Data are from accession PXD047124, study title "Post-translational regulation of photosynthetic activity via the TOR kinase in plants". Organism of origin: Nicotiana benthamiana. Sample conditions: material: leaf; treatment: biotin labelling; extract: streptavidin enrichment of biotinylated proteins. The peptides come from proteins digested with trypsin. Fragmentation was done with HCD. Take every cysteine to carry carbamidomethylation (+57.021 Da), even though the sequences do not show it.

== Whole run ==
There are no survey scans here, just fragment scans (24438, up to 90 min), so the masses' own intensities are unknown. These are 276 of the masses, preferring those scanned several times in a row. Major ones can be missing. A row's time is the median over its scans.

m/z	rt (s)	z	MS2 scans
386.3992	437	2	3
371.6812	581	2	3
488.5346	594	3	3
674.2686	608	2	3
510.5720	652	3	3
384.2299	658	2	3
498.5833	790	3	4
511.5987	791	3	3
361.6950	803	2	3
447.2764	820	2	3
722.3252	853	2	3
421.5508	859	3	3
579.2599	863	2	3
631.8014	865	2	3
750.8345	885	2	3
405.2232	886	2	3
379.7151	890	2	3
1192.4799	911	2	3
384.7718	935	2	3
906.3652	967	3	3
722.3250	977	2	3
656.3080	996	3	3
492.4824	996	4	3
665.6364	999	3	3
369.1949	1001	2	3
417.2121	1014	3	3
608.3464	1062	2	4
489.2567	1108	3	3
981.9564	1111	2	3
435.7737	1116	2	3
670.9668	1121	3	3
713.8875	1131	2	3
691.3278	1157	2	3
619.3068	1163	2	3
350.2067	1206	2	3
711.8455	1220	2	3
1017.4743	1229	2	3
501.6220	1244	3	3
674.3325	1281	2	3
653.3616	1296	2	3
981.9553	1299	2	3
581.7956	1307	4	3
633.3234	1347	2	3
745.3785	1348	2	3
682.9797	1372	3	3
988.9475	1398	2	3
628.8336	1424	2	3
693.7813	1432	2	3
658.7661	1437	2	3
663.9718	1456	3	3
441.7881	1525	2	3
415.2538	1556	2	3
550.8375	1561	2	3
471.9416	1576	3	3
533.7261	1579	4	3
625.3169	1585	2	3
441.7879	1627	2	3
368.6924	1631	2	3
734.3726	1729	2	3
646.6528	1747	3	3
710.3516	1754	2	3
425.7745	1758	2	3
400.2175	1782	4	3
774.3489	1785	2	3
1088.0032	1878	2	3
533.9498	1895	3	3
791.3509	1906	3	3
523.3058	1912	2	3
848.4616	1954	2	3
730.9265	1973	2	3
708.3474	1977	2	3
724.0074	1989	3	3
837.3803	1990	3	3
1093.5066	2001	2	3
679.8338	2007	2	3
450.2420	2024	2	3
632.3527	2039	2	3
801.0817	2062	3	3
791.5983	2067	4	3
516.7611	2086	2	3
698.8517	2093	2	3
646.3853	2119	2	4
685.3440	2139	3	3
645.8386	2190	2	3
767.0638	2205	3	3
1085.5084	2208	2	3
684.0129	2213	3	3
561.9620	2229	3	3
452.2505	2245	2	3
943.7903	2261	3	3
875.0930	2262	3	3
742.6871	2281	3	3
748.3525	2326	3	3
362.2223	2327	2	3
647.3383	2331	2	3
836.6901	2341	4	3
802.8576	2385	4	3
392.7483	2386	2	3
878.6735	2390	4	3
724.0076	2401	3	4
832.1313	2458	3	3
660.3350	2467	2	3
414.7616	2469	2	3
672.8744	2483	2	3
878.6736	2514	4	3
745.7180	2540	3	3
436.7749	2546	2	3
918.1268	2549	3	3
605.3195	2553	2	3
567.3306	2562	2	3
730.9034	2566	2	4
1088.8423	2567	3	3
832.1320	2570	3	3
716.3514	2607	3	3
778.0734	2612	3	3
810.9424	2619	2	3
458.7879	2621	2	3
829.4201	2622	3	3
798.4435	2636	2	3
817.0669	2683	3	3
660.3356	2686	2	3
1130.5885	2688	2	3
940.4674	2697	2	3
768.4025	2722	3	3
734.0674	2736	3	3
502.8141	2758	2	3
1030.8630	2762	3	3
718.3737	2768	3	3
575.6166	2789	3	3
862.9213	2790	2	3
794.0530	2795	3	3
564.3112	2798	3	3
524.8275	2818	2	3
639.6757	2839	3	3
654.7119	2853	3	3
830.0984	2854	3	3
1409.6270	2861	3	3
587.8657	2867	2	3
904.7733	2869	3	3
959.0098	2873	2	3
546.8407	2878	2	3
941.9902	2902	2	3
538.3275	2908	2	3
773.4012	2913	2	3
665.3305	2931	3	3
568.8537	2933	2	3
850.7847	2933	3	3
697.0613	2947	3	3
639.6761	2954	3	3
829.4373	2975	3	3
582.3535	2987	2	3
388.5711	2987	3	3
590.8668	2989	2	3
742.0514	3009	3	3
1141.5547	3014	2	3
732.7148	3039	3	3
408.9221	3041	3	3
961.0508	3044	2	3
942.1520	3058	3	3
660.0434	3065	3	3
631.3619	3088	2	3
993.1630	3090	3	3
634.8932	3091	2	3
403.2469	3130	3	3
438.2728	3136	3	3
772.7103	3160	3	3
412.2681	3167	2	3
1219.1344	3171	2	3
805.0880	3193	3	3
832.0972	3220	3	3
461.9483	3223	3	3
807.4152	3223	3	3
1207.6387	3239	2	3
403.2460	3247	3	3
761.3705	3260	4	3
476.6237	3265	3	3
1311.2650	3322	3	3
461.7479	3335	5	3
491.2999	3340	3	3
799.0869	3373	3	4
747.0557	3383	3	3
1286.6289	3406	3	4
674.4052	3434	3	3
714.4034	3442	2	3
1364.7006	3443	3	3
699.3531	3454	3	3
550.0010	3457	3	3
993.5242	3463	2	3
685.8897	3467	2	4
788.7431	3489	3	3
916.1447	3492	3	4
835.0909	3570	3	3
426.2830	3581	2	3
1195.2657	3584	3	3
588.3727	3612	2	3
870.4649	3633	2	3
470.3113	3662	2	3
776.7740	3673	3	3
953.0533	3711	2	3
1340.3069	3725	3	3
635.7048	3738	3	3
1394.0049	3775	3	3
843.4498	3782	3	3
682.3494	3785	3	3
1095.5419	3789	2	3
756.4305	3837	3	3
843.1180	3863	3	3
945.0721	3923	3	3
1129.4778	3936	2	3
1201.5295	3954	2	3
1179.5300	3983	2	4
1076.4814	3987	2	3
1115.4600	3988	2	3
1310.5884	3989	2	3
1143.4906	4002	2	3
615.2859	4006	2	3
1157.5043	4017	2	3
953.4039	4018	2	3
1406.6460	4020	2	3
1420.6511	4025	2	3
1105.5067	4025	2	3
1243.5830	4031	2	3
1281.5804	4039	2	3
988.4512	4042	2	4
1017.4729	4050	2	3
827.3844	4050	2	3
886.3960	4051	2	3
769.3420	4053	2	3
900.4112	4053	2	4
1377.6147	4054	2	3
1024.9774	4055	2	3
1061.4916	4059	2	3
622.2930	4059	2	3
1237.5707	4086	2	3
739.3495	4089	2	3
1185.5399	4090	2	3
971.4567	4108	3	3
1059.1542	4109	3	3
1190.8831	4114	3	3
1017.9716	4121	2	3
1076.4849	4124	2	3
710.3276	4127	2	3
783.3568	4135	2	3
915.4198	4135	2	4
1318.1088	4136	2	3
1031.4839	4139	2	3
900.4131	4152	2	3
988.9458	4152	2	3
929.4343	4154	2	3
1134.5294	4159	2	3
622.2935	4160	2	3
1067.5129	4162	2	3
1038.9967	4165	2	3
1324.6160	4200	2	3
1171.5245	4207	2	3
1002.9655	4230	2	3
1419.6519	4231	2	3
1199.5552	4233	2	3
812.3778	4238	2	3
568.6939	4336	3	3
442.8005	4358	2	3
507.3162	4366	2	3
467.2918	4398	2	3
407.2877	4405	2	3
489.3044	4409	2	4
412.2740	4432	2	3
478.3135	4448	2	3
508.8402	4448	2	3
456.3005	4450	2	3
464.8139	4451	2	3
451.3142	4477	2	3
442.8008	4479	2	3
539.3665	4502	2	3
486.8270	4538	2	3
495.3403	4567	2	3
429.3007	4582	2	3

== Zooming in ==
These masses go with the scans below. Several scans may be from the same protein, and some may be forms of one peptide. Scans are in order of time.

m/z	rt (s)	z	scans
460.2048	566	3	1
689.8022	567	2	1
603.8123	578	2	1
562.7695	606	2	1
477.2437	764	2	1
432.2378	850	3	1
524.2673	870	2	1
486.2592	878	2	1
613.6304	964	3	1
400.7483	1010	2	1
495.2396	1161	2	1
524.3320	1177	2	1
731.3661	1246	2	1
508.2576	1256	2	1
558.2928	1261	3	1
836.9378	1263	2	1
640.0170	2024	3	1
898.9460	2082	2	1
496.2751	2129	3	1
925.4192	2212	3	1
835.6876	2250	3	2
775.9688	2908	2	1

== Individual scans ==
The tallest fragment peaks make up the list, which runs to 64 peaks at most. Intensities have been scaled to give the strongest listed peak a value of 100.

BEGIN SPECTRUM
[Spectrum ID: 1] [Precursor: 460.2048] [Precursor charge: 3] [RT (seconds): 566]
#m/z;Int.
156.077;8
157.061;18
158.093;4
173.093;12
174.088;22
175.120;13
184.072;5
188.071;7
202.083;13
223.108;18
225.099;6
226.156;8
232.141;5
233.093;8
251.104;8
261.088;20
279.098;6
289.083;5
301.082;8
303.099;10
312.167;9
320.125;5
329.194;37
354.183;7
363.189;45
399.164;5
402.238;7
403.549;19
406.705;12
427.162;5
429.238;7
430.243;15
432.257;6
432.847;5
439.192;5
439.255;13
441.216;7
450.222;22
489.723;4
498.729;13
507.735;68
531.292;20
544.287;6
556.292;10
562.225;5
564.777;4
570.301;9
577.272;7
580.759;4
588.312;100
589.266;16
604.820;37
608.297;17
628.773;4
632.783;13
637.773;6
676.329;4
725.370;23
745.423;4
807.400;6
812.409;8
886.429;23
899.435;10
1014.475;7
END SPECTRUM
Ranked matches: {"NSYDSSHGTTPGR": "confident, 99%"}
Protein: RPM1-interacting protein 4-like isoform X1 (LOC104217282, A0A1U7VCK9, Nicotiana sylvestris)
Fragment matches:
| m/z | ion |
|---|---|
| 588.31 | y6 |
| 507.74 | y10++ |
| 363.19 | y7++ |
| 329.19 | y3 |
| 725.37 | y7 |
| 174.09 | a2 |
| 450.22 | y9++ |
| 531.29 | y5 |
| 223.11 | int(SY-CO) |
| 589.27 | y11++ |
| 430.24 | y4 |
| 175.12 | y1 |
| 632.78 | y12++ |
| 498.73 | y10-H2O++ |
| 202.08 | b2 |
| 406.71 | y8++ |
| 899.44 | y9 |
| 312.17 | y3-NH3 |
| 570.30 | y6-H2O |
| 812.41 | y8 |
| 233.09 | int(SY-H2O) |
| 251.10 | int(SY) |
| 354.18 | y7-H2O++ |
| 441.22 | y9-H2O++ |
| 279.10 | int(YD) |
| 225.10 | int(SH) |
| 232.14 | y2 |
| 427.16 | int(DSSH) |
| 184.07 | b2-H2O |
| 158.09 | y1-NH3 |
| 580.76 | y11-NH3++ |

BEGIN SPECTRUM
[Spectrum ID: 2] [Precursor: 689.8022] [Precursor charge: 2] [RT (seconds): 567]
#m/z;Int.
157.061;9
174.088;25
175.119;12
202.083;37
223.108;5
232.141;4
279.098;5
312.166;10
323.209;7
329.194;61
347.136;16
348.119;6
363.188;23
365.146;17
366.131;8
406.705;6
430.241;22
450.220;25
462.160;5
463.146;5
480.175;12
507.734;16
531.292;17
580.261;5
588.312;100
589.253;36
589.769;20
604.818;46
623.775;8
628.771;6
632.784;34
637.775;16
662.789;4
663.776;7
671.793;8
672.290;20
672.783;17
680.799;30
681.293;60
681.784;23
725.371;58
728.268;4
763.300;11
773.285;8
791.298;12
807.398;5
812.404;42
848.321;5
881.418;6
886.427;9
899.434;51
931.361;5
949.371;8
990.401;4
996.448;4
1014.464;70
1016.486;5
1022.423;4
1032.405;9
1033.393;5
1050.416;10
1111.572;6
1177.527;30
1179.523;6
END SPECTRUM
Same neutral mass as scan 1, at another charge and at about the same time. Recurring here: scan 1's y7, y7++, y8, y8++, y9, y9++, y10++ and y12++.
Ranked matches: {"NSYDSSHGTTPGR": "confident, 99%"}
Protein: RPM1-interacting protein 4-like isoform X1 (LOC104217282, A0A1U7VCK9, Nicotiana sylvestris)
Fragment matches:
| m/z | ion |
|---|---|
| 588.31 | y6 |
| 1014.46 | y10 |
| 329.19 | y3 |
| 681.29 | parent-NH3++ |
| 725.37 | y7 |
| 899.43 | y9 |
| 812.40 | y8 |
| 202.08 | b2 |
| 632.78 | y12++ |
| 1177.53 | y11 |
| 680.80 | parent-H2O++ |
| 174.09 | a2 |
| 450.22 | y9++ |
| 363.19 | y7++ |
| 430.24 | y4 |
| 531.29 | y5 |
| 365.15 | b3 |
| 507.73 | y10++ |
| 347.14 | b3-H2O |
| 175.12 | y1 |
| 791.30 | b7 |
| 480.18 | b4 |
| 763.30 | a7 |
| 1050.42 | b10 |
| 312.17 | y3-NH3 |
| 1032.41 | b10-H2O |
| 366.13 | int(SYD) |
| 949.37 | b9 |
| 623.78 | y12-H2O++ |
| 773.29 | b7-H2O |
| 406.71 | y8++ |
| 348.12 | b3-NH3 |
| 881.42 | y9-H2O |
| 848.32 | b8 |
| 580.26 | y11-H2O++ |
| 462.16 | b4-H2O |
| 463.15 | b4-NH3 |
| 279.10 | int(YD) |
| 931.36 | b9-H2O |
| 1033.39 | b10-NH3 |
| 996.45 | y10-H2O |
| 232.14 | y2 |
| 1022.42 | a10 |

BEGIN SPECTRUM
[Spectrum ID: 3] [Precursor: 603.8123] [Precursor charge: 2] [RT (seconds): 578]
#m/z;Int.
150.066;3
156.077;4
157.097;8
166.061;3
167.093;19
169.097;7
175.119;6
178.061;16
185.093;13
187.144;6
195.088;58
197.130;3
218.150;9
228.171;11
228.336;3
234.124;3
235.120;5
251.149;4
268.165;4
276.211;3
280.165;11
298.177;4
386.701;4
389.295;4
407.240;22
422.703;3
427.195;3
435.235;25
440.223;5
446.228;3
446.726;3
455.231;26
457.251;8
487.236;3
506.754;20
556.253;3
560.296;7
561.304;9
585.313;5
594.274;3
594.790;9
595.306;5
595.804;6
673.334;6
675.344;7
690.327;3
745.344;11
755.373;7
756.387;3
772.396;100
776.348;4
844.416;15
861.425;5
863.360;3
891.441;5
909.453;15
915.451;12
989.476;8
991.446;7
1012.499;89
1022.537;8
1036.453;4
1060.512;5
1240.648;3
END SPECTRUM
Ranked matches: {"SPIHPNSQQAK": "confident, 99%"}
Protein: RPM1-interacting protein 4-like isoform X1 (LOC104217282, A0A1U7VCK9, Nicotiana sylvestris)
Fragment matches:
| m/z | ion |
|---|---|
| 772.40 | y7 |
| 455.23 | y8++ |
| 435.24 | b4 |
| 407.24 | a4 |
| 909.45 | y8 |
| 185.09 | b2 |
| 280.17 | b3-H2O |
| 218.15 | y2 |
| 561.30 | y5 |
| 157.10 | a2 |
| 1022.54 | y9 |
| 989.48 | b9 |
| 755.37 | y7-NH3 |
| 560.30 | y10++ |
| 675.34 | y6 |
| 595.80 | parent-NH3++ M+1 |
| 595.31 | parent-NH3++ |
| 861.43 | b8 |
| 1060.51 | b10 |
| 891.44 | y8-H2O |
| 235.12 | int(HP) |
| 386.70 | y7++ |
| 298.18 | b3 |
| 251.15 | int(IH) |
| 446.73 | y8-H2O++ M+1 |
| 427.20 | int(PNSQ) |
| 446.23 | y8-H2O++ |
| 422.70 | b8-NH3++ |

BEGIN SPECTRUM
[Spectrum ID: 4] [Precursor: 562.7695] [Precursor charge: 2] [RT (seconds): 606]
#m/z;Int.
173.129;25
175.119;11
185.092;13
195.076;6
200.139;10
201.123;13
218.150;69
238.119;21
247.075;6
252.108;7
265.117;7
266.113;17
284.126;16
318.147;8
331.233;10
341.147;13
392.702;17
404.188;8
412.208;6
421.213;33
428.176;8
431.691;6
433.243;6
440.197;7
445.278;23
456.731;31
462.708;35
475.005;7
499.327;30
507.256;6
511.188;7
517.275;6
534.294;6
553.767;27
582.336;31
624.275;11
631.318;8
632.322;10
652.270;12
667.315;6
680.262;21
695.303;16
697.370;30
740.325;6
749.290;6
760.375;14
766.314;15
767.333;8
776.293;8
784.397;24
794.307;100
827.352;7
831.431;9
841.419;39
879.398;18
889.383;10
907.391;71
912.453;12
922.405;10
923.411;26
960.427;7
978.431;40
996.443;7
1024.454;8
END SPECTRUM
Ranked matches: {"(pyro)-QTAGSDHNIAK": "confident, 99%"}
Protein: RPM1-interacting protein 4-like isoform X1 (LOC104217282, A0A1U7VCK9, Nicotiana sylvestris)
Fragment matches:
| m/z | ion |
|---|---|
| 794.31 | b8 |
| 907.39 | b9 |
| 218.15 | y2 |
| 978.43 | b10 |
| 841.42 | y8 |
| 421.21 | y8++ |
| 456.73 | y9++ |
| 582.34 | y5 |
| 697.37 | y6 |
| 553.77 | parent-H2O++ |
| 784.40 | y7 |
| 445.28 | y4 |
| 680.26 | b7 |
| 879.40 | a9 |
| 266.11 | b3-H2O |
| 392.70 | y7++ |
| 284.13 | b3 |
| 766.31 | a8 |
| 341.15 | b4 |
| 185.09 | a2 |
| 201.12 | y2-NH3 |
| 652.27 | a7 |
| 912.45 | y9 |
| 889.38 | b9-H2O |
| 331.23 | y3 |
| 200.14 | y2-H2O |
| 776.29 | b8-H2O |
| 428.18 | b5 |
| 960.43 | b10-H2O |
| 252.11 | int(HN) |
| 195.08 | b2-H2O |
| 507.26 | y10++ |
| 412.21 | y8-H2O++ |

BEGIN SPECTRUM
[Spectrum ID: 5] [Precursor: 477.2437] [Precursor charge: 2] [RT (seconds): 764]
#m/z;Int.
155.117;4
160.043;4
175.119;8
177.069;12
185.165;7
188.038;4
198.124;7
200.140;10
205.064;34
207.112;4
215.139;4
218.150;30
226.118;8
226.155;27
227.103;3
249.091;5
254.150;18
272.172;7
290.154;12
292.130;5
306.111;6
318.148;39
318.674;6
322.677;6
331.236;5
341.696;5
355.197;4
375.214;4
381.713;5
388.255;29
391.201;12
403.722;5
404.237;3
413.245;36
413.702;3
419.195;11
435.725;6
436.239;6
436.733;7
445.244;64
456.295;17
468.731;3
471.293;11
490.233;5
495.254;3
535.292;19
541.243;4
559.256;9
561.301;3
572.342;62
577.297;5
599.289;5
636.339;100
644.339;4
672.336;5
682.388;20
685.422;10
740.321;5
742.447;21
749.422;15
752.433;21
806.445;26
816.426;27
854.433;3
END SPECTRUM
Ranked matches: {"M(ox)GITM(ox)GIAK": "confident, 99%"}
Protein: non-specific serine/threonine protein kinase (LOC104244823, A0A1U7YIH3, Nicotiana sylvestris)
Fragment matches:
| m/z | ion |
|---|---|
| 636.34 | y6 |
| 445.24 | parent-CH4SO++ |
| 572.34 | y6-CH4SO |
| 318.15 | b3 |
| 205.06 | b2 |
| 218.15 | y2 |
| 388.26 | y4 |
| 806.45 | y8 |
| 742.45 | y8-CH4SO |
| 535.29 | y5 |
| 254.15 | b3-CH4SO |
| 749.42 | y7 |
| 391.20 | a4 |
| 290.15 | a3 |
| 177.07 | a2 |
| 419.20 | b4 |
| 471.29 | y5-CH4SO |
| 200.14 | y2-H2O |
| 685.42 | y7-CH4SO |
| 559.26 | b6-CH4SO |
| 318.67 | y6++ |
| 306.11 | int(TM(ox)G) |
| 672.34 | b7-CH4SO |
| 403.72 | y8++ |
| 331.24 | y3 |
| 355.20 | b4-CH4SO |
| 375.21 | y7++ |
| 468.73 | parent-NH3++ |

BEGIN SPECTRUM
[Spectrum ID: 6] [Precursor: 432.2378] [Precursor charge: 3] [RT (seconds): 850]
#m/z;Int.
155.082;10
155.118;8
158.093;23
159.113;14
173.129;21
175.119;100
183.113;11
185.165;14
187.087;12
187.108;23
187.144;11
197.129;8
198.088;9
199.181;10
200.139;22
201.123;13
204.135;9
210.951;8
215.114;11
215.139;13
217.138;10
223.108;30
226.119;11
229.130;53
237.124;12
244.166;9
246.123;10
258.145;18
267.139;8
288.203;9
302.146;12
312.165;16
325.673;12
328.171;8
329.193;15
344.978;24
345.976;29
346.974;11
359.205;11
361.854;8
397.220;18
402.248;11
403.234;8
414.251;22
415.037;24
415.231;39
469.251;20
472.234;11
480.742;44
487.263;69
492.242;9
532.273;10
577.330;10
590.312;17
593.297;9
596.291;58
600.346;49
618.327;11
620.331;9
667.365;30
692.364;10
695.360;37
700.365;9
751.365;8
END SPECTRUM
Ranked matches: {"NRGPGNVLGTPGR": "confident, 99%"}
Protein: RPM1-interacting protein 4-like isoform X1 (LOC104217282, A0A1U7VCK9, Nicotiana sylvestris)
Fragment matches:
| m/z | ion |
|---|---|
| 175.12 | y1 |
| 487.26 | y5 |
| 596.29 | b6 |
| 600.35 | y6 |
| 695.36 | b7 |
| 667.37 | a7 |
| 158.09 | y1-NH3 |
| 469.25 | y5-H2O |
| 312.17 | y3-NH3 |
| 329.19 | y3 |
| 215.11 | y2-NH3 |
| 328.17 | b3 |

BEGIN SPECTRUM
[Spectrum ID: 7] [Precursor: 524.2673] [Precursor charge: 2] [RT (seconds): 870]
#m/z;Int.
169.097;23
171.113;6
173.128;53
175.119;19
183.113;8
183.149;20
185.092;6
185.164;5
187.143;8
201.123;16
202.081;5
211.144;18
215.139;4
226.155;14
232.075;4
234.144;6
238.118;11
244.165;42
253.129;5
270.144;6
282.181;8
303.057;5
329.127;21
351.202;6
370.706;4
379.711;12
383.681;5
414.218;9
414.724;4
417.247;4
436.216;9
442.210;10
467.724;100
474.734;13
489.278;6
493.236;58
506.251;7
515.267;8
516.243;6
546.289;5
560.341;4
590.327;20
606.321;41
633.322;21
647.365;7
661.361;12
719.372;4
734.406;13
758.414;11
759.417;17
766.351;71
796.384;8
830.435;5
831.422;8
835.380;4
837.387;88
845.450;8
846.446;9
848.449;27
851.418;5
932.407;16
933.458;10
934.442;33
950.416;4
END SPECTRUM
Ranked matches: {"LPACLGSSSR": "confident, 99%"}
Protein: non-specific serine/threonine protein kinase (LOC104244823, A0A1U7YIH3, Nicotiana sylvestris)
Fragment matches:
| m/z | ion |
|---|---|
| 467.72 | y9++ |
| 837.39 | y8 |
| 766.35 | y7 |
| 493.24 | y5 |
| 606.32 | y6 |
| 934.44 | y9 |
| 169.10 | int(PA) |
| 329.13 | int(PAC) |
| 183.15 | a2 |
| 175.12 | y1 |
| 211.14 | b2 |
| 238.12 | y5-H2O++ |
| 442.21 | b4 |
| 436.22 | y4 |
| 414.22 | a4 |
| 282.18 | b3 |
| 171.11 | int(LG) |
| 383.68 | y7++ |
| 232.08 | int(AC) |

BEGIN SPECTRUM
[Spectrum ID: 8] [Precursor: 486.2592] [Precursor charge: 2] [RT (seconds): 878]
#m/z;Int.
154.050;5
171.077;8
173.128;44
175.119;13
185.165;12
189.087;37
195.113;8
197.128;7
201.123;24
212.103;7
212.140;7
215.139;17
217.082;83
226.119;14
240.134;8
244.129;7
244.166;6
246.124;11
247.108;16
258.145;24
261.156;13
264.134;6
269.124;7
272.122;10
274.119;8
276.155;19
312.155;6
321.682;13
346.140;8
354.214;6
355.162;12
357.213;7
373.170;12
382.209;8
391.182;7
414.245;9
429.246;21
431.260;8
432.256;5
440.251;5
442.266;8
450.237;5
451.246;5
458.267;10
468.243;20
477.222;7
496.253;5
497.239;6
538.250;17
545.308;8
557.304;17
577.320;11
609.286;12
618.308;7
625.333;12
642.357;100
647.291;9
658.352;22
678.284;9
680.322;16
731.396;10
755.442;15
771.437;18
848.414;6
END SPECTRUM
Ranked matches: {"SEIPNGLNK": "probable, 95%"}
Protein: non-specific serine/threonine protein kinase (LOC104244823, A0A1U7YIH3, Nicotiana sylvestris)
Fragment matches:
| m/z | ion |
|---|---|
| 642.36 | y6 |
| 217.08 | b2 |
| 189.09 | a2 |
| 755.44 | y7 |
| 261.16 | y2 |
| 321.68 | y6++ |
| 625.33 | y6-NH3 |
| 382.21 | int(IPNG) |
| 431.26 | y4 |
| 545.31 | y5 |
| 244.13 | y2-NH3 |
| 357.21 | y3-NH3 |
| 269.12 | int(PNG) |
| 312.16 | b3-H2O |
| 496.25 | int(PNGLN) |

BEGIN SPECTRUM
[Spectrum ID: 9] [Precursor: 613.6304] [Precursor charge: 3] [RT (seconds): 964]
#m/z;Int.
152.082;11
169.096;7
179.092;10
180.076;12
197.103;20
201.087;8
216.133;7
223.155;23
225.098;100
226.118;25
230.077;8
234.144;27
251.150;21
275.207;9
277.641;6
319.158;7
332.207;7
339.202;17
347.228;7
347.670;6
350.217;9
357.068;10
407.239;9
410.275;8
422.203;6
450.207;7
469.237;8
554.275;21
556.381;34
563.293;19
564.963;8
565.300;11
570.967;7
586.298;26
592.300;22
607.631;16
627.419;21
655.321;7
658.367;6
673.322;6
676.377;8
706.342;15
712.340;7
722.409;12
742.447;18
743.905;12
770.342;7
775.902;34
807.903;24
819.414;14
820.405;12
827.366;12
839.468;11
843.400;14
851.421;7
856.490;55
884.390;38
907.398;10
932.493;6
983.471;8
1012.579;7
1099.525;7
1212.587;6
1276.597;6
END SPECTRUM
Ranked matches: {"HSPQILQQHM(ox)EM(ox)ISK": "probable, 90%"}
Protein: non-specific serine/threonine protein kinase (LOC104244823, A0A1U7YIH3, Nicotiana sylvestris)
Fragment matches:
| m/z | ion |
|---|---|
| 225.10 | b2 |
| 775.90 | y13-CH4SO++ |
| 234.14 | y2 |
| 807.90 | y13++ |
| 592.30 | parent-CH4SO+++ |
| 197.10 | a2 |
| 563.29 | b5 |
| 339.20 | int(PQI) |
| 607.63 | parent-H2O+++ |
| 706.34 | y6-CH4SO |
| 843.40 | y7-CH4SO |
| 819.41 | y14-CH4SO++ |
| 907.40 | y7 |
| 676.38 | b6 |
| 851.42 | y14++ |
| 347.23 | y3 |
| 450.21 | b4 |
| 1099.53 | y9-CH4SO |
| 216.13 | y2-H2O |
| 770.34 | y6 |
| 658.37 | b6-H2O |
| 932.49 | b8 |
| 1276.60 | y10 |
| 673.32 | b11++ |
Probably co-isolated: HIVGM(ox)TGDGVNDAPALKK, 3+, precursor 613.65. Ions: b2 251.15, y2 275.21, b3 350.22, b4 407.24, b5 554.28, y5 556.38, y6 627.42, b6 655.32, b7 712.34, y7 742.45, b8 827.37, y8 856.49, b9 884.39, y10 1012.58

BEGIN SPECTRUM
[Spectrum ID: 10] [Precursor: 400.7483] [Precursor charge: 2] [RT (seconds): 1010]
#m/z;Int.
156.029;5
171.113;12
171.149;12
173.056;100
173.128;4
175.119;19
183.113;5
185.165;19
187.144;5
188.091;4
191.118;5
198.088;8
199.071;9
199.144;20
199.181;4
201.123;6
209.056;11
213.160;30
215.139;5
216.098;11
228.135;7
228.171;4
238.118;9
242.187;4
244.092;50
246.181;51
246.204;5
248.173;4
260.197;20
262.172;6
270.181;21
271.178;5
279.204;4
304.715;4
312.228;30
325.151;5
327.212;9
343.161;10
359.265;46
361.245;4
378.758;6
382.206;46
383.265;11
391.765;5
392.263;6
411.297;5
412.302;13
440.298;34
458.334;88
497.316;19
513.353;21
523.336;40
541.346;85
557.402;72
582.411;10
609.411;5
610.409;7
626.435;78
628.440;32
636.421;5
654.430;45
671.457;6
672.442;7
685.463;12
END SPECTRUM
Ranked matches: {"DGAVVLVK": "confident, 99%"}
Protein: non-specific serine/threonine protein kinase (LOC104244823, A0A1U7YIH3, Nicotiana sylvestris)
Fragment matches:
| m/z | ion |
|---|---|
| 173.06 | b2 |
| 458.33 | y4 |
| 557.40 | y5 |
| 246.18 | y2 |
| 244.09 | b3 |
| 359.27 | y3 |
| 628.44 | y6 |
| 312.23 | int(VVL) |
| 270.18 | int(AVV) |
| 685.46 | y7 |
| 383.27 | int(AVVL) |
| 216.10 | a3 |
| 343.16 | b4 |
| 228.14 | int(GAV) |
| 411.30 | int(VVLV) |
| 325.15 | b4-H2O |
| 228.17 | y2-H2O |
| 279.20 | y5++ |

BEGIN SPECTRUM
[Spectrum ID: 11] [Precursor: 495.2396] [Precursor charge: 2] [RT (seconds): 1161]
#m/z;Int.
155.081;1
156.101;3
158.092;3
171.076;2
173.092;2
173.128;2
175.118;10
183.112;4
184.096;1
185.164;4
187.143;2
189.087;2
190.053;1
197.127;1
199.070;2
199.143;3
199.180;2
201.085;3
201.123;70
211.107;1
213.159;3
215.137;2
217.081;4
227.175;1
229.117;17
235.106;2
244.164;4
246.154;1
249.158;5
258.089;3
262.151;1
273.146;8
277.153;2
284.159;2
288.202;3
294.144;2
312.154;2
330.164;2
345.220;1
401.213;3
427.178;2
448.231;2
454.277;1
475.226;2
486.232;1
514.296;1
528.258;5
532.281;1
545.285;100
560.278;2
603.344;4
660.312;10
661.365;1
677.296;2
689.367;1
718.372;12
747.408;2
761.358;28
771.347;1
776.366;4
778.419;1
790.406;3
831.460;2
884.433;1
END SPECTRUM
Ranked matches: {"DLTDPCIR": "confident, 99%"}
Protein: non-specific serine/threonine protein kinase (LOC104244823, A0A1U7YIH3, Nicotiana sylvestris)
Fragment matches:
| m/z | ion |
|---|---|
| 545.29 | y4 |
| 201.12 | a2 |
| 761.36 | y6 |
| 229.12 | b2 |
| 660.31 | y5 |
| 175.12 | y1 |
| 273.15 | y4++ |
| 528.26 | y4-NH3 |
| 217.08 | int(TD) |
| 158.09 | y1-NH3 |
| 258.09 | int(PC) |
| 288.20 | y2 |
| 448.23 | y3 |
| 312.15 | b3-H2O |
| 189.09 | int(TD-CO) |
| 330.16 | b3 |
| 199.07 | int(TD-H2O) |
| 427.18 | b4-H2O |
| 215.14 | int(LT) |
| 187.14 | int(LT-CO) |
| 486.23 | parent-H2O++ |
| 197.13 | int(LT-H2O) |
| 211.11 | b2-H2O |

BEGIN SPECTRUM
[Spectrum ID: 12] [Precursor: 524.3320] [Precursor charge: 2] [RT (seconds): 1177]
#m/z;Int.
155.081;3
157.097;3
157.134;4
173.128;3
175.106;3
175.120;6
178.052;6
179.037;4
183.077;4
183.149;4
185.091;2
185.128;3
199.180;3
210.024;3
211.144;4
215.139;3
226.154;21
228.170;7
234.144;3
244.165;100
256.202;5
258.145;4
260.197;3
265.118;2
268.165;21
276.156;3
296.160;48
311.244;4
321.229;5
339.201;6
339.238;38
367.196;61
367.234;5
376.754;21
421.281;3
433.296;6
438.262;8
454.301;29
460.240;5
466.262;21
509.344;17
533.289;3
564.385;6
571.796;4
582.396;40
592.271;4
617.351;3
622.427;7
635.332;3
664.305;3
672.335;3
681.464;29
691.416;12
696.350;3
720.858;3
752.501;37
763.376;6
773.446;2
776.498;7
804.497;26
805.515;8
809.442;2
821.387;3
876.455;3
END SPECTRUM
Ranked matches: {"(pyro)-QAIAVKPIPK": "confident, 99%"}
Protein: non-specific serine/threonine protein kinase (LOC104244823, A0A1U7YIH3, Nicotiana sylvestris)
Fragment matches:
| m/z | ion |
|---|---|
| 244.17 | y2 |
| 367.20 | b4 |
| 296.16 | b3 |
| 582.40 | y5 |
| 339.24 | y3-H2O |
| 752.50 | y7 |
| 681.46 | y6 |
| 454.30 | y4 |
| 804.50 | b8 |
| 268.17 | a3 |
| 226.15 | y2-H2O |
| 466.26 | b5 |
| 376.75 | y7++ |
| 691.42 | b7 |
| 776.50 | a8 |
| 228.17 | int(VK) |
| 339.20 | a4 |
| 433.30 | y8++ |
| 211.14 | int(PI) |
| 183.15 | int(PI-CO) |
| 157.13 | int(AI-CO) |
| 183.08 | b2 |
| 185.13 | int(AI) |
| 155.08 | a2 |

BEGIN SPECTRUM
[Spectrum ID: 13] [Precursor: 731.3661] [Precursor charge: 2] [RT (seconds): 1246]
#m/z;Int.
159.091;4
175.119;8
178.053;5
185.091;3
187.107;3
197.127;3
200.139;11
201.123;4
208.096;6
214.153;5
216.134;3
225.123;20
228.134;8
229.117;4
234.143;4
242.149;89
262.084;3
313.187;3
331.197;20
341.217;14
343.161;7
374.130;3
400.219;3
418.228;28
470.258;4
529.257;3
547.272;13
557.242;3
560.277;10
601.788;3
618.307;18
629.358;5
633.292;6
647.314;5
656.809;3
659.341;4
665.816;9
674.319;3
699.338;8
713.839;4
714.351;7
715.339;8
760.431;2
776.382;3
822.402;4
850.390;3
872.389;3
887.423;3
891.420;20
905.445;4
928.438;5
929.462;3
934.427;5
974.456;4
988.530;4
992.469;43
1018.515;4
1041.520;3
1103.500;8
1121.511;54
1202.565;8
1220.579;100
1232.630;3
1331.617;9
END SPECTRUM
Ranked matches: {"LQVETCLAESPSK": "confident, 99%"}
Protein: non-specific serine/threonine protein kinase (LOC104244823, A0A1U7YIH3, Nicotiana sylvestris)
Fragment matches:
| m/z | ion |
|---|---|
| 1220.58 | y11 |
| 242.15 | b2 |
| 1121.51 | y10 |
| 992.47 | y9 |
| 418.23 | y4 |
| 225.12 | b2-NH3 |
| 891.42 | y8 |
| 331.20 | y3 |
| 618.31 | y6 |
| 341.22 | b3 |
| 547.27 | y5 |
| 200.14 | int(QV-CO) |
| 665.82 | y12-H2O++ |
| 1331.62 | y12-NH3 |
| 1103.50 | y10-H2O |
| 1202.57 | y11-H2O |
| 228.13 | int(QV) |
| 214.15 | a2 |
| 201.12 | int(VE-CO) |
| 234.14 | y2 |
| 974.46 | y9-H2O |
| 229.12 | int(VE) |
| 470.26 | b4 |
| 529.26 | y5-H2O |
| 400.22 | y4-H2O |
| 601.79 | y11-H2O++ |
| 216.13 | y2-H2O |
| 185.09 | int(SP) |
| 313.19 | y3-H2O |
| 262.08 | int(TC) |

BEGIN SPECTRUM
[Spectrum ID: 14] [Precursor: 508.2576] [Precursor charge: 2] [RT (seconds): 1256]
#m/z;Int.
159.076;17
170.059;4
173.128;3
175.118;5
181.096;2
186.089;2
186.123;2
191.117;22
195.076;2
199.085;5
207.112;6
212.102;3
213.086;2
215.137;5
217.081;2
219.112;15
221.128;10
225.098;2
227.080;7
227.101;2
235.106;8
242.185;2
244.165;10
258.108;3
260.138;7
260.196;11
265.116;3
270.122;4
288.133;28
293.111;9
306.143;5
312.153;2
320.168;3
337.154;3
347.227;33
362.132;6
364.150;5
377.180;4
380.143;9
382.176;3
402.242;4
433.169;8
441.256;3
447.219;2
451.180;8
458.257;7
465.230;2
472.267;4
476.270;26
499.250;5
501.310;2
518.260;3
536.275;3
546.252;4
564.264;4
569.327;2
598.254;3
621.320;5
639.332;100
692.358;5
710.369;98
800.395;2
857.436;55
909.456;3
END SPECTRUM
Ranked matches: {"GTFAYESLK": "confident, 99%"}
Protein: non-specific serine/threonine protein kinase (LOC104244823, A0A1U7YIH3, Nicotiana sylvestris)
Fragment matches:
| m/z | ion |
|---|---|
| 639.33 | y5 |
| 710.37 | y6 |
| 857.44 | y7 |
| 347.23 | y3 |
| 288.13 | b3-H2O |
| 476.27 | y4 |
| 191.12 | int(FA-CO) |
| 159.08 | b2 |
| 219.11 | int(FA) |
| 260.20 | y2 |
| 380.14 | int(YES) |
| 293.11 | int(YE) |
| 235.11 | int(AY) |
| 451.18 | int(AYES) |
| 458.26 | y4-H2O |
| 362.13 | int(YES-H2O) |
| 207.11 | int(AY-CO) |
| 499.25 | parent-H2O++ |
| 692.36 | y6-H2O |
| 306.14 | b3 |
| 621.32 | y5-H2O |
| 364.15 | int(AYE) |
| 377.18 | b4 |
| 320.17 | y5++ |
| 265.12 | int(YE-CO) |
| 382.18 | int(FAY) |
| 242.19 | y2-H2O |
| 217.08 | int(ES) |

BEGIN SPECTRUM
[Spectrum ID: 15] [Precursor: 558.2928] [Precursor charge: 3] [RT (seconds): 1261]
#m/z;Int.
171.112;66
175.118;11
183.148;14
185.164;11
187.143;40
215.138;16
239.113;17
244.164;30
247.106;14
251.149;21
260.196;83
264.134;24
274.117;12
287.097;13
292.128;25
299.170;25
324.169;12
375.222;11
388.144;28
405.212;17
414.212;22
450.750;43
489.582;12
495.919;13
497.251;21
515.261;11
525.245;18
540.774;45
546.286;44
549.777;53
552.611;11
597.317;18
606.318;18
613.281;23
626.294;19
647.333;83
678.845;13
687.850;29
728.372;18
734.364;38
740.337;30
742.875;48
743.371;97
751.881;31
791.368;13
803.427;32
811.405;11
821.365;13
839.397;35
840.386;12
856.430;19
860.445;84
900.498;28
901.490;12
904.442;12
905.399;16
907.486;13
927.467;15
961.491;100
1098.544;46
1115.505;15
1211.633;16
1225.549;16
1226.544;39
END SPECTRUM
Ranked matches: {"GIQYLHTGGVTGNDIK": "confident, 99%"}
Protein: non-specific serine/threonine protein kinase (LOC104244823, A0A1U7YIH3, Nicotiana sylvestris)
Fragment matches:
| m/z | ion |
|---|---|
| 961.49 | y10 |
| 743.37 | y14-NH3++ |
| 860.45 | y9 |
| 647.33 | y6 |
| 260.20 | y2 |
| 171.11 | b2 |
| 549.78 | y11++ |
| 742.88 | y14-H2O++ |
| 1098.54 | y11 |
| 540.77 | y11-H2O++ |
| 546.29 | y5 |
| 803.43 | y8 |
| 751.88 | y14++ |
| 687.85 | y13++ |
| 388.14 | int(TGND) |
| 299.17 | b3 |
| 292.13 | int(QY) |
| 264.13 | int(QY-CO) |
| 414.21 | int(YLH) |
| 251.15 | int(LH) |
| 597.32 | y12-H2O++ |
| 606.32 | y12++ |
| 405.21 | int(IQY) |
| 239.11 | int(HT) |
| 1211.63 | y12 |
| 927.47 | b9 |
| 287.10 | int(GND) |
| 678.85 | y13-H2O++ |
| 324.17 | y6++ |
| 552.61 | parent-NH3+++ |
| 515.26 | int(YLHT) |
| 375.22 | y3 |

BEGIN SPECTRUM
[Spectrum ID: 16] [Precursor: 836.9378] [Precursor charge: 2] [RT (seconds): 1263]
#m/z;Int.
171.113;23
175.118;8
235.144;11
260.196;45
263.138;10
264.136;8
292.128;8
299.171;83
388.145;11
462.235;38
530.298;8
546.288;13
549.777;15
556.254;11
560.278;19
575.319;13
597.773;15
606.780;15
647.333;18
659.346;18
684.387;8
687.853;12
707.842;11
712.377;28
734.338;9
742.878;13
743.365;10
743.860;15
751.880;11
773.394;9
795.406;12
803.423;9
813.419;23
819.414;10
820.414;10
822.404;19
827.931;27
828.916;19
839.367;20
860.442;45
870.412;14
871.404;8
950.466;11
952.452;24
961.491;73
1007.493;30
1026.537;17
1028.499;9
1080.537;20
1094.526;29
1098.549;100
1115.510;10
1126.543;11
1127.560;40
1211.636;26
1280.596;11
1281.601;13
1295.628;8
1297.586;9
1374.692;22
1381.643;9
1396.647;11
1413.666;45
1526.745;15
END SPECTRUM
The same neutral mass as scan 15, in a different charge state and at about the same time. Recurring here: scan 15's y8, y9, y10, y11, y11++, y12, y13++ and y14++.
Ranked matches: {"GIQYLHTGGVTGNDIK": "confident, 99%"}
Protein: non-specific serine/threonine protein kinase (LOC104244823, A0A1U7YIH3, Nicotiana sylvestris)
Fragment matches:
| m/z | ion |
|---|---|
| 1098.55 | y11 |
| 299.17 | b3 |
| 961.49 | y10 |
| 260.20 | y2 |
| 1413.67 | b14 |
| 860.44 | y9 |
| 462.24 | b4 |
| 712.38 | b6 |
| 827.93 | parent-H2O++ |
| 1211.64 | y12 |
| 813.42 | b7 |
| 171.11 | b2 |
| 1374.69 | y13 |
| 1080.54 | y11-H2O |
| 647.33 | y6 |
| 1026.54 | b10 |
| 1526.75 | b15 |
| 549.78 | y11++ |
| 743.86 | y14-NH3++ M+1 |
| 546.29 | y5 |
| 575.32 | b5 |
| 1281.60 | b13-NH3 |
| 742.88 | y14-H2O++ |
| 687.85 | y13++ |
| 795.41 | b7-H2O |
| 1396.65 | b14-NH3 |
| 751.88 | y14++ |
| 388.15 | int(TGND) |
| 743.37 | y14-NH3++ |
| 803.42 | y8 |
| 292.13 | int(QY) |

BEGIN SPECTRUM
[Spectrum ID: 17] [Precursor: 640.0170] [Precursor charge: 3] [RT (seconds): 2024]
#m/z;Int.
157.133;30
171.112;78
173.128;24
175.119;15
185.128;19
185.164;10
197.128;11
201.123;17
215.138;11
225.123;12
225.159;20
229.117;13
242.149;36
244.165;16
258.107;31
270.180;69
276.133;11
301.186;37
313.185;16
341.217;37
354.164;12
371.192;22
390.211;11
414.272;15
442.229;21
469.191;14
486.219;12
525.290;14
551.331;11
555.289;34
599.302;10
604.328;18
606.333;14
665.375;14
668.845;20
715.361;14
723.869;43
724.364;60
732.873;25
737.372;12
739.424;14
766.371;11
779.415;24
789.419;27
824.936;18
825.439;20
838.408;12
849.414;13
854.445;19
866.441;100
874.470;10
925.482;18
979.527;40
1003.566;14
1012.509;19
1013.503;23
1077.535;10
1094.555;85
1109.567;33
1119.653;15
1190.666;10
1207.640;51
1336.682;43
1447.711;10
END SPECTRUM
Ranked matches: {"GLVAIQELDLSNNHLGPK": "confident, 99%"}
Protein: non-specific serine/threonine protein kinase (LOC104244823, A0A1U7YIH3, Nicotiana sylvestris)
Fragment matches:
| m/z | ion |
|---|---|
| 866.44 | y8 |
| 1094.56 | y10 |
| 171.11 | b2 |
| 270.18 | b3 |
| 724.36 | y13-NH3++ |
| 1207.64 | y11 |
| 723.87 | y13-H2O++ |
| 1336.68 | y12 |
| 979.53 | y9 |
| 301.19 | y3 |
| 341.22 | b4 |
| 242.15 | int(IQ) |
| 258.11 | int(QE) |
| 157.13 | int(AI-CO) |
| 789.42 | y14++ |
| 732.87 | y13++ |
| 779.42 | y7 |
| 173.13 | int(LS-CO) |
| 371.19 | int(IQE) |
| 442.23 | int(AIQE) |
| 825.44 | y15++ M+1 |
| 668.85 | y12++ |
| 185.13 | int(AI) |
| 824.94 | y15++ |
| 604.33 | y11++ |
| 201.12 | int(LS) |
| 244.17 | y2 |
| 313.19 | int(AIQ) |
| 414.27 | y4 |
| 665.38 | y6 |
| 229.12 | int(LD) |
| 849.41 | y8-NH3 |
| 486.22 | int(QELD) |
| 551.33 | y5 |
| 390.21 | y7++ |
| 1077.54 | y10-NH3 |
| 1447.71 | y13-NH3 |
| 874.47 | y16++ |

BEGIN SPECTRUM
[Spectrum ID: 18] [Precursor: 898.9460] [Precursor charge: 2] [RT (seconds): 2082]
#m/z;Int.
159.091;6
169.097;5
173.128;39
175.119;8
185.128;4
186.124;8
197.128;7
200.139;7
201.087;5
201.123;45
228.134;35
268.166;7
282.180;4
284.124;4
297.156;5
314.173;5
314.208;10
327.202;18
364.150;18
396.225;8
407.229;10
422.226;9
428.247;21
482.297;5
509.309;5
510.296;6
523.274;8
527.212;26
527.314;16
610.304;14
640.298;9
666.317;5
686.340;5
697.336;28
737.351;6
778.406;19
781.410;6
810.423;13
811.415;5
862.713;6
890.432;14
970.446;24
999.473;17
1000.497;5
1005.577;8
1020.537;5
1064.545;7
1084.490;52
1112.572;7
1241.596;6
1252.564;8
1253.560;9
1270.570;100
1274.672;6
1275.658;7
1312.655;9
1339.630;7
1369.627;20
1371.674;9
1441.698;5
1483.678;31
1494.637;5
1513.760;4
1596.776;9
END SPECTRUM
Ranked matches: {"TVINVWNCLSSTSSTK": "confident, 99%"}
Protein: non-specific serine/threonine protein kinase (LOC104244823, A0A1U7YIH3, Nicotiana sylvestris)
Fragment matches:
| m/z | ion |
|---|---|
| 1270.57 | y11 |
| 1084.49 | y10 |
| 201.12 | b2 |
| 173.13 | a2 |
| 228.13 | int(IN) |
| 1483.68 | y13 |
| 697.34 | y7 |
| 970.45 | y9 |
| 428.25 | b4 |
| 1369.63 | y12 |
| 327.20 | int(VIN) |
| 527.31 | b5 |
| 610.30 | y6 |
| 890.43 | parent-NH3++ |
| 810.42 | y8 |
| 314.21 | b3 |
| 1596.78 | y14 |
| 1253.56 | y11-NH3 |
| 422.23 | y4 |
| 1252.56 | y11-H2O |
| 523.27 | y5 |
| 200.14 | int(IN-CO) |
| 510.30 | b5-NH3 |
| 159.09 | W immonium |
| 509.31 | b5-H2O |

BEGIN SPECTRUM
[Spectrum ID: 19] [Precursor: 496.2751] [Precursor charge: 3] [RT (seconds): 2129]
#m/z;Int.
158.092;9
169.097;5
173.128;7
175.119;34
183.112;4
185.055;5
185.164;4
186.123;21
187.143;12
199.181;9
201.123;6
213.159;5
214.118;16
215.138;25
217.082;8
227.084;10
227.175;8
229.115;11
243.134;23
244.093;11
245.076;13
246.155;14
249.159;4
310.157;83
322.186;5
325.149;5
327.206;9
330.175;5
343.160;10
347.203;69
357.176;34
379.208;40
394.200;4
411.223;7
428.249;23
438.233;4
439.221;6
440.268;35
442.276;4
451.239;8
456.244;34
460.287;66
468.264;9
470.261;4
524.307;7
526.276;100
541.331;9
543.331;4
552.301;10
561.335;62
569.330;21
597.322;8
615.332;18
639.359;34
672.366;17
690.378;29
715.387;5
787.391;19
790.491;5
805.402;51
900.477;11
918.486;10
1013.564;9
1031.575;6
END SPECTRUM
Ranked matches: {"LENVLLDETLTAR": "confident, 99%"}
Protein: non-specific serine/threonine protein kinase (LOC104244823, A0A1U7YIH3, Nicotiana sylvestris)
Fragment matches:
| m/z | ion |
|---|---|
| 347.20 | y3 |
| 460.29 | y4 |
| 561.34 | y5 |
| 805.40 | y7 |
| 456.24 | b4 |
| 175.12 | y1 |
| 357.18 | b3 |
| 690.38 | y6 |
| 215.14 | a2 |
| 243.13 | b2 |
| 428.25 | a4 |
| 186.12 | int(NV-CO) |
| 569.33 | b5 |
| 787.39 | y7-H2O |
| 672.37 | y6-H2O |
| 214.12 | int(NV) |
| 246.16 | y2 |
| 245.08 | int(DE) |
| 244.09 | int(EN) |
| 900.48 | y8-H2O |
| 552.30 | b5-NH3 |
| 918.49 | y8 |
| 343.16 | int(ENV) |
| 541.33 | a5 |
| 1013.56 | y9-H2O |
| 199.18 | int(LL-CO) |
| 158.09 | y1-NH3 |
| 451.24 | y8-NH3++ |
| 217.08 | int(DE-CO) |
| 227.18 | int(LL) |
| 439.22 | b4-NH3 |
| 1031.58 | y9 |
| 330.18 | y3-NH3 |
| 325.15 | int(ENV-H2O) |
| 213.16 | int(VL) |
| 185.16 | int(VL-CO) |
| 394.20 | y7-H2O++ |
| 438.23 | b4-H2O |
| 442.28 | y4-H2O |

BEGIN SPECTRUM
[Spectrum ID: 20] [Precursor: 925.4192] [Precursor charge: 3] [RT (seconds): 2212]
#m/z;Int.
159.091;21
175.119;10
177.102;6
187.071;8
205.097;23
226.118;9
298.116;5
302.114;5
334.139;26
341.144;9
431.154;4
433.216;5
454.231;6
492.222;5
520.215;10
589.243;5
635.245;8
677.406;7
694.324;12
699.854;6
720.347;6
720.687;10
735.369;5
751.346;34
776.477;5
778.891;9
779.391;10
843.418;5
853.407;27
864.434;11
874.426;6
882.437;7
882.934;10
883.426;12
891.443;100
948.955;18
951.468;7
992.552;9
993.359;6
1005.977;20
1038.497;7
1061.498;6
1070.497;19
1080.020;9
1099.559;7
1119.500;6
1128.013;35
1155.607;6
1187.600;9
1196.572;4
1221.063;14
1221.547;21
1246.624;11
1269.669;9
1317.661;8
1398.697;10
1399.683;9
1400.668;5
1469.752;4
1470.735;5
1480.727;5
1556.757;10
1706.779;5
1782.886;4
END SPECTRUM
Ranked matches: {"FGEWDENDPQSAENYSEVFNK(me)VR": "probable, 85%"}
Protein: RPM1-interacting protein 4-like isoform X1 (LOC104217282, A0A1U7VCK9, Nicotiana sylvestris)
Fragment matches:
| m/z | ion |
|---|---|
| 891.44 | y15++ |
| 1128.01 | y19++ |
| 334.14 | b3 |
| 205.10 | b2 |
| 159.09 | W immonium |
| 1005.98 | y17++ |
| 1070.50 | y18++ |
| 948.96 | y16++ |
| 1221.06 | y20++ |
| 520.22 | b4 |
| 882.93 | y15-NH3++ |
| 1398.70 | y11 |
| 779.39 | y13++ M+1 |
| 1556.76 | y13 |
| 175.12 | y1 |
| 341.14 | int(DPQ) |
| 1269.67 | y10 |
| 778.89 | y13++ |
| 992.55 | y8 |
| 226.12 | int(PQ) |
| 187.07 | int(GE) |
| 635.25 | b5 |
| 677.41 | y5 |
| 882.44 | y15-H2O++ |
| 1061.50 | y18-H2O++ |
| 993.36 | b8 |
| 1119.50 | y19-NH3++ |
| 1155.61 | y9 |
| 699.85 | y11++ |
| 177.10 | a2 |
| 735.37 | y12++ |
| 302.11 | int(WD) |
| 492.22 | a4 |
| 776.48 | y6 |
| 431.15 | int(EWD) |
| 1469.75 | y12 |

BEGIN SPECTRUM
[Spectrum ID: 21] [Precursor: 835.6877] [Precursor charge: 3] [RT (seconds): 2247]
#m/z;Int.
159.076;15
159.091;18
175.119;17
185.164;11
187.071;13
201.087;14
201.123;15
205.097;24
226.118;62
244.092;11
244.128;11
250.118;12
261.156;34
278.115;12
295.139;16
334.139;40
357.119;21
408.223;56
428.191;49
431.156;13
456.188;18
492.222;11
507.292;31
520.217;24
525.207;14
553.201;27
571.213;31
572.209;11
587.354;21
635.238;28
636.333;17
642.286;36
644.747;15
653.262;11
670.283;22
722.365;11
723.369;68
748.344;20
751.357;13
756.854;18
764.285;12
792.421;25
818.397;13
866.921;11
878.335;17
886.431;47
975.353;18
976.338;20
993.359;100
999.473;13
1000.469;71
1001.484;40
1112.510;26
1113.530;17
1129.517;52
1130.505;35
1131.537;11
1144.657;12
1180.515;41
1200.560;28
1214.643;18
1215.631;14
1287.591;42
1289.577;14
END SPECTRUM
Against scan 20, this peptide measures about 269.19 Da lighter. Shared peaks include scan 20's b2, b3, b4, b5 and b8. Shifted by that mass: that scan's y6 to 507.29 (y4 here), y8 to 723.37 (y6 here), y9 to 886.43 (y7 here), y10 to 1000.47 (y8 here), y11 to 1129.52 (y9 here).
Ranked matches: {"FGEWDENDPQSAENYSEVFNK": "confident, 99%"}
Protein: RPM1-interacting protein 4-like isoform X1 (LOC104217282, A0A1U7VCK9, Nicotiana sylvestris)
Fragment matches:
| m/z | ion |
|---|---|
| 993.36 | b8 |
| 1000.47 | y8 |
| 723.37 | y6 |
| 226.12 | int(PQ) |
| 408.22 | y3 |
| 1129.52 | y9 |
| 886.43 | y7 |
| 1287.59 | y11 |
| 334.14 | b3 |
| 261.16 | y2 |
| 507.29 | y4 |
| 635.24 | b5 |
| 1200.56 | y10 |
| 1112.51 | y9-NH3 |
| 205.10 | b2 |
| 520.22 | b4 |
| 748.34 | y13-NH3++ |
| 976.34 | b8-NH3 |
| 756.85 | y13++ |
| 975.35 | b8-H2O |
| 159.09 | W immonium |
| 878.34 | b7 |
| 636.33 | y5 |
| 159.08 | int(SA) |
| 201.09 | int(AE) |
| 431.16 | int(EWD) |
| 187.07 | int(GE) |
| 764.29 | b6 |
| 278.12 | int(NY) |
| 250.12 | int(NY-CO) |
| 244.09 | int(EN) |
| 244.13 | y2-NH3 |
| 492.22 | y8-NH3++ |

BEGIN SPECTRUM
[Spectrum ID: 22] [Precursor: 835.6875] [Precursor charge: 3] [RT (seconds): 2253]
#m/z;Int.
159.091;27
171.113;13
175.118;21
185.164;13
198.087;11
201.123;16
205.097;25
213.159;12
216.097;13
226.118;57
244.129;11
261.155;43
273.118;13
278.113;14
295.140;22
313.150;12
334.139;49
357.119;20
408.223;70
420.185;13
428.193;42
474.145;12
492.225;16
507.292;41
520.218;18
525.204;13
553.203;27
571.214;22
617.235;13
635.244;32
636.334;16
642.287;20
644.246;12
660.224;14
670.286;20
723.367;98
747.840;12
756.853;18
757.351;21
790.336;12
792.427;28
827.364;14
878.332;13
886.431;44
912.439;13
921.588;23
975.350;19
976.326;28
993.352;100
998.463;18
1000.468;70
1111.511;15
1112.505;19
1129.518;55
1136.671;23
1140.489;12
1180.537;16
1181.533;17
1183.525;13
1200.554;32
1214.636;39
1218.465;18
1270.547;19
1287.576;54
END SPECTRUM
Same precursor as scan 21 and at about the same time. Recurring here: scan 21's y5, y6, y7, y8, y9, y10, y11 and y13++.
Ranked matches: {"FGEWDENDPQSAENYSEVFNK": "confident, 99%"}
Protein: RPM1-interacting protein 4-like isoform X1 (LOC104217282, A0A1U7VCK9, Nicotiana sylvestris)
Fragment matches:
| m/z | ion |
|---|---|
| 993.35 | b8 |
| 723.37 | y6 |
| 408.22 | y3 |
| 1000.47 | y8 |
| 226.12 | int(PQ) |
| 1129.52 | y9 |
| 1287.58 | y11 |
| 334.14 | b3 |
| 886.43 | y7 |
| 261.16 | y2 |
| 507.29 | y4 |
| 635.24 | b5 |
| 1200.55 | y10 |
| 976.33 | b8-NH3 |
| 159.09 | W immonium |
| 205.10 | b2 |
| 295.14 | int(PQS-H2O) |
| 757.35 | y13++ M+1 |
| 1270.55 | y11-NH3 |
| 1112.51 | y9-H2O M+1 |
| 975.35 | b8-H2O |
| 756.85 | y13++ |
| 1218.47 | b10 |
| 520.22 | b4 |
| 492.23 | y8-NH3++ |
| 636.33 | y5 |
| 1111.51 | y9-H2O |
| 278.11 | int(NY) |
| 617.24 | b5-H2O |
| 878.33 | b7 |
| 216.10 | int(QS) |
| 1183.53 | y10-NH3 |
| 747.84 | y13-H2O++ |
| 474.15 | int(DEND) |
| 313.15 | int(PQS) |
| 244.13 | y2-NH3 |
| 198.09 | int(QS-H2O) |

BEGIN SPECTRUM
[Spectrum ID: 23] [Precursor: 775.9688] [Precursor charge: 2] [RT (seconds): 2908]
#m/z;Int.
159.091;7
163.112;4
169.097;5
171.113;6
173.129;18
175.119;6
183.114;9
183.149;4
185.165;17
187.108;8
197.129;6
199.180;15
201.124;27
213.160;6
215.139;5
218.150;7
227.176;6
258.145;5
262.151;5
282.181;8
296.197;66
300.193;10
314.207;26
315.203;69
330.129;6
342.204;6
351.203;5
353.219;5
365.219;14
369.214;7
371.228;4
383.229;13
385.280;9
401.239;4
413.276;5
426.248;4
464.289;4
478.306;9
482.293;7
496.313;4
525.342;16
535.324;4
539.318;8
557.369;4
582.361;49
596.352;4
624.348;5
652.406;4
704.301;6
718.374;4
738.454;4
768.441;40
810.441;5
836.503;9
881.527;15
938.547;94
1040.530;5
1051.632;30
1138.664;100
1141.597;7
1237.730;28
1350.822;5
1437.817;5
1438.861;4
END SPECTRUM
Ranked matches: {"LSLVSLGLWGPLPAK": "confident, 99%"}
Protein: non-specific serine/threonine protein kinase (LOC104244823, A0A1U7YIH3, Nicotiana sylvestris)
Fragment matches:
| m/z | ion |
|---|---|
| 1138.66 | y11 |
| 938.55 | y9 |
| 315.20 | y3 |
| 296.20 | b3-H2O |
| 582.36 | y6 |
| 768.44 | y7 |
| 1051.63 | y10 |
| 1237.73 | y12 |
| 201.12 | b2 |
| 314.21 | b3 |
| 173.13 | a2 |
| 185.17 | int(LV-CO) |
| 525.34 | y5 |
| 881.53 | y8 |
| 365.22 | int(GPLP) |
| 300.19 | int(SLV) |
| 385.28 | a4 |
| 183.11 | b2-H2O |
| 187.11 | int(VS) |
| 282.18 | int(LPA) |
| 218.15 | y2 |
| 482.29 | b5-H2O |
| 159.09 | W immonium |
| 213.16 | int(LV) |
| 171.11 | int(LG) |
| 413.28 | b4 |
| 169.10 | int(PA) |
| 1350.82 | y13 |
| 258.15 | int(SLG) |
| 371.23 | int(SLGL) |
| 652.41 | b7-H2O |

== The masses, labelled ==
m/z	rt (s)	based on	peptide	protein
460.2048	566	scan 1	NSYDSSHGTTPGR	RPM1-interacting protein 4-like isoform X1 (A0A1U7VCK9)
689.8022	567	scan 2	NSYDSSHGTTPGR	RPM1-interacting protein 4-like isoform X1 (A0A1U7VCK9)
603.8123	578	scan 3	SPIHPNSQQAK	RPM1-interacting protein 4-like isoform X1 (A0A1U7VCK9)
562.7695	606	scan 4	(pyro)-QTAGSDHNIAK	RPM1-interacting protein 4-like isoform X1 (A0A1U7VCK9)
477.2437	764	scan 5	M(ox)GITM(ox)GIAK	non-specific serine/threonine protein kinase (A0A1U7YIH3)
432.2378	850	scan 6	NRGPGNVLGTPGR	RPM1-interacting protein 4-like isoform X1 (A0A1U7VCK9)
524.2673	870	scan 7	LPACLGSSSR	non-specific serine/threonine protein kinase (A0A1U7YIH3)
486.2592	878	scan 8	SEIPNGLNK	non-specific serine/threonine protein kinase (A0A1U7YIH3)
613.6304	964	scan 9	HSPQILQQHM(ox)EM(ox)ISK	non-specific serine/threonine protein kinase (A0A1U7YIH3)
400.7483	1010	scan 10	DGAVVLVK	non-specific serine/threonine protein kinase (A0A1U7YIH3)
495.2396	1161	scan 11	DLTDPCIR	non-specific serine/threonine protein kinase (A0A1U7YIH3)
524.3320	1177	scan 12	(pyro)-QAIAVKPIPK	non-specific serine/threonine protein kinase (A0A1U7YIH3)
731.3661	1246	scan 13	LQVETCLAESPSK	non-specific serine/threonine protein kinase (A0A1U7YIH3)
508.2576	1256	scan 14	GTFAYESLK	non-specific serine/threonine protein kinase (A0A1U7YIH3)
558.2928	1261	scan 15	GIQYLHTGGVTGNDIK	non-specific serine/threonine protein kinase (A0A1U7YIH3)
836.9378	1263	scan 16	GIQYLHTGGVTGNDIK	non-specific serine/threonine protein kinase (A0A1U7YIH3)
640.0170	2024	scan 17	GLVAIQELDLSNNHLGPK	non-specific serine/threonine protein kinase (A0A1U7YIH3)
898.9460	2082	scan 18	TVINVWNCLSSTSSTK	non-specific serine/threonine protein kinase (A0A1U7YIH3)
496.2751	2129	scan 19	LENVLLDETLTAR	non-specific serine/threonine protein kinase (A0A1U7YIH3)
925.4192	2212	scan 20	FGEWDENDPQSAENYSEVFNK(me)VR	RPM1-interacting protein 4-like isoform X1 (A0A1U7VCK9)
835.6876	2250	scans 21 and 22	FGEWDENDPQSAENYSEVFNK	RPM1-interacting protein 4-like isoform X1 (A0A1U7VCK9)
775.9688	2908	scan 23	LSLVSLGLWGPLPAK	non-specific serine/threonine protein kinase (A0A1U7YIH3)

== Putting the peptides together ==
- Scans 1, 2, 3, 4, 6, 20, 21 and 22: 6 peptides of RPM1-interacting protein 4-like isoform X1 (LOC104217282, A0A1U7VCK9, Nicotiana sylvestris). These scans cover residues 89-110, 125-137, 166-188 and 192-204 of its 226 residues.
- Scans 5, 7, 8, 9, 10, 11, 12, 13, 14, 15, 16, 17, 18, 19 and 23: 14 peptides of non-specific serine/threonine protein kinase (LOC104244823, A0A1U7YIH3, Nicotiana sylvestris). These scans cover residues 123-137, 187-204, 224-232, 298-307, 310-325, 336-345, 466-473, 481-495, 553-590, 652-664 and 667-683 of its 743 residues.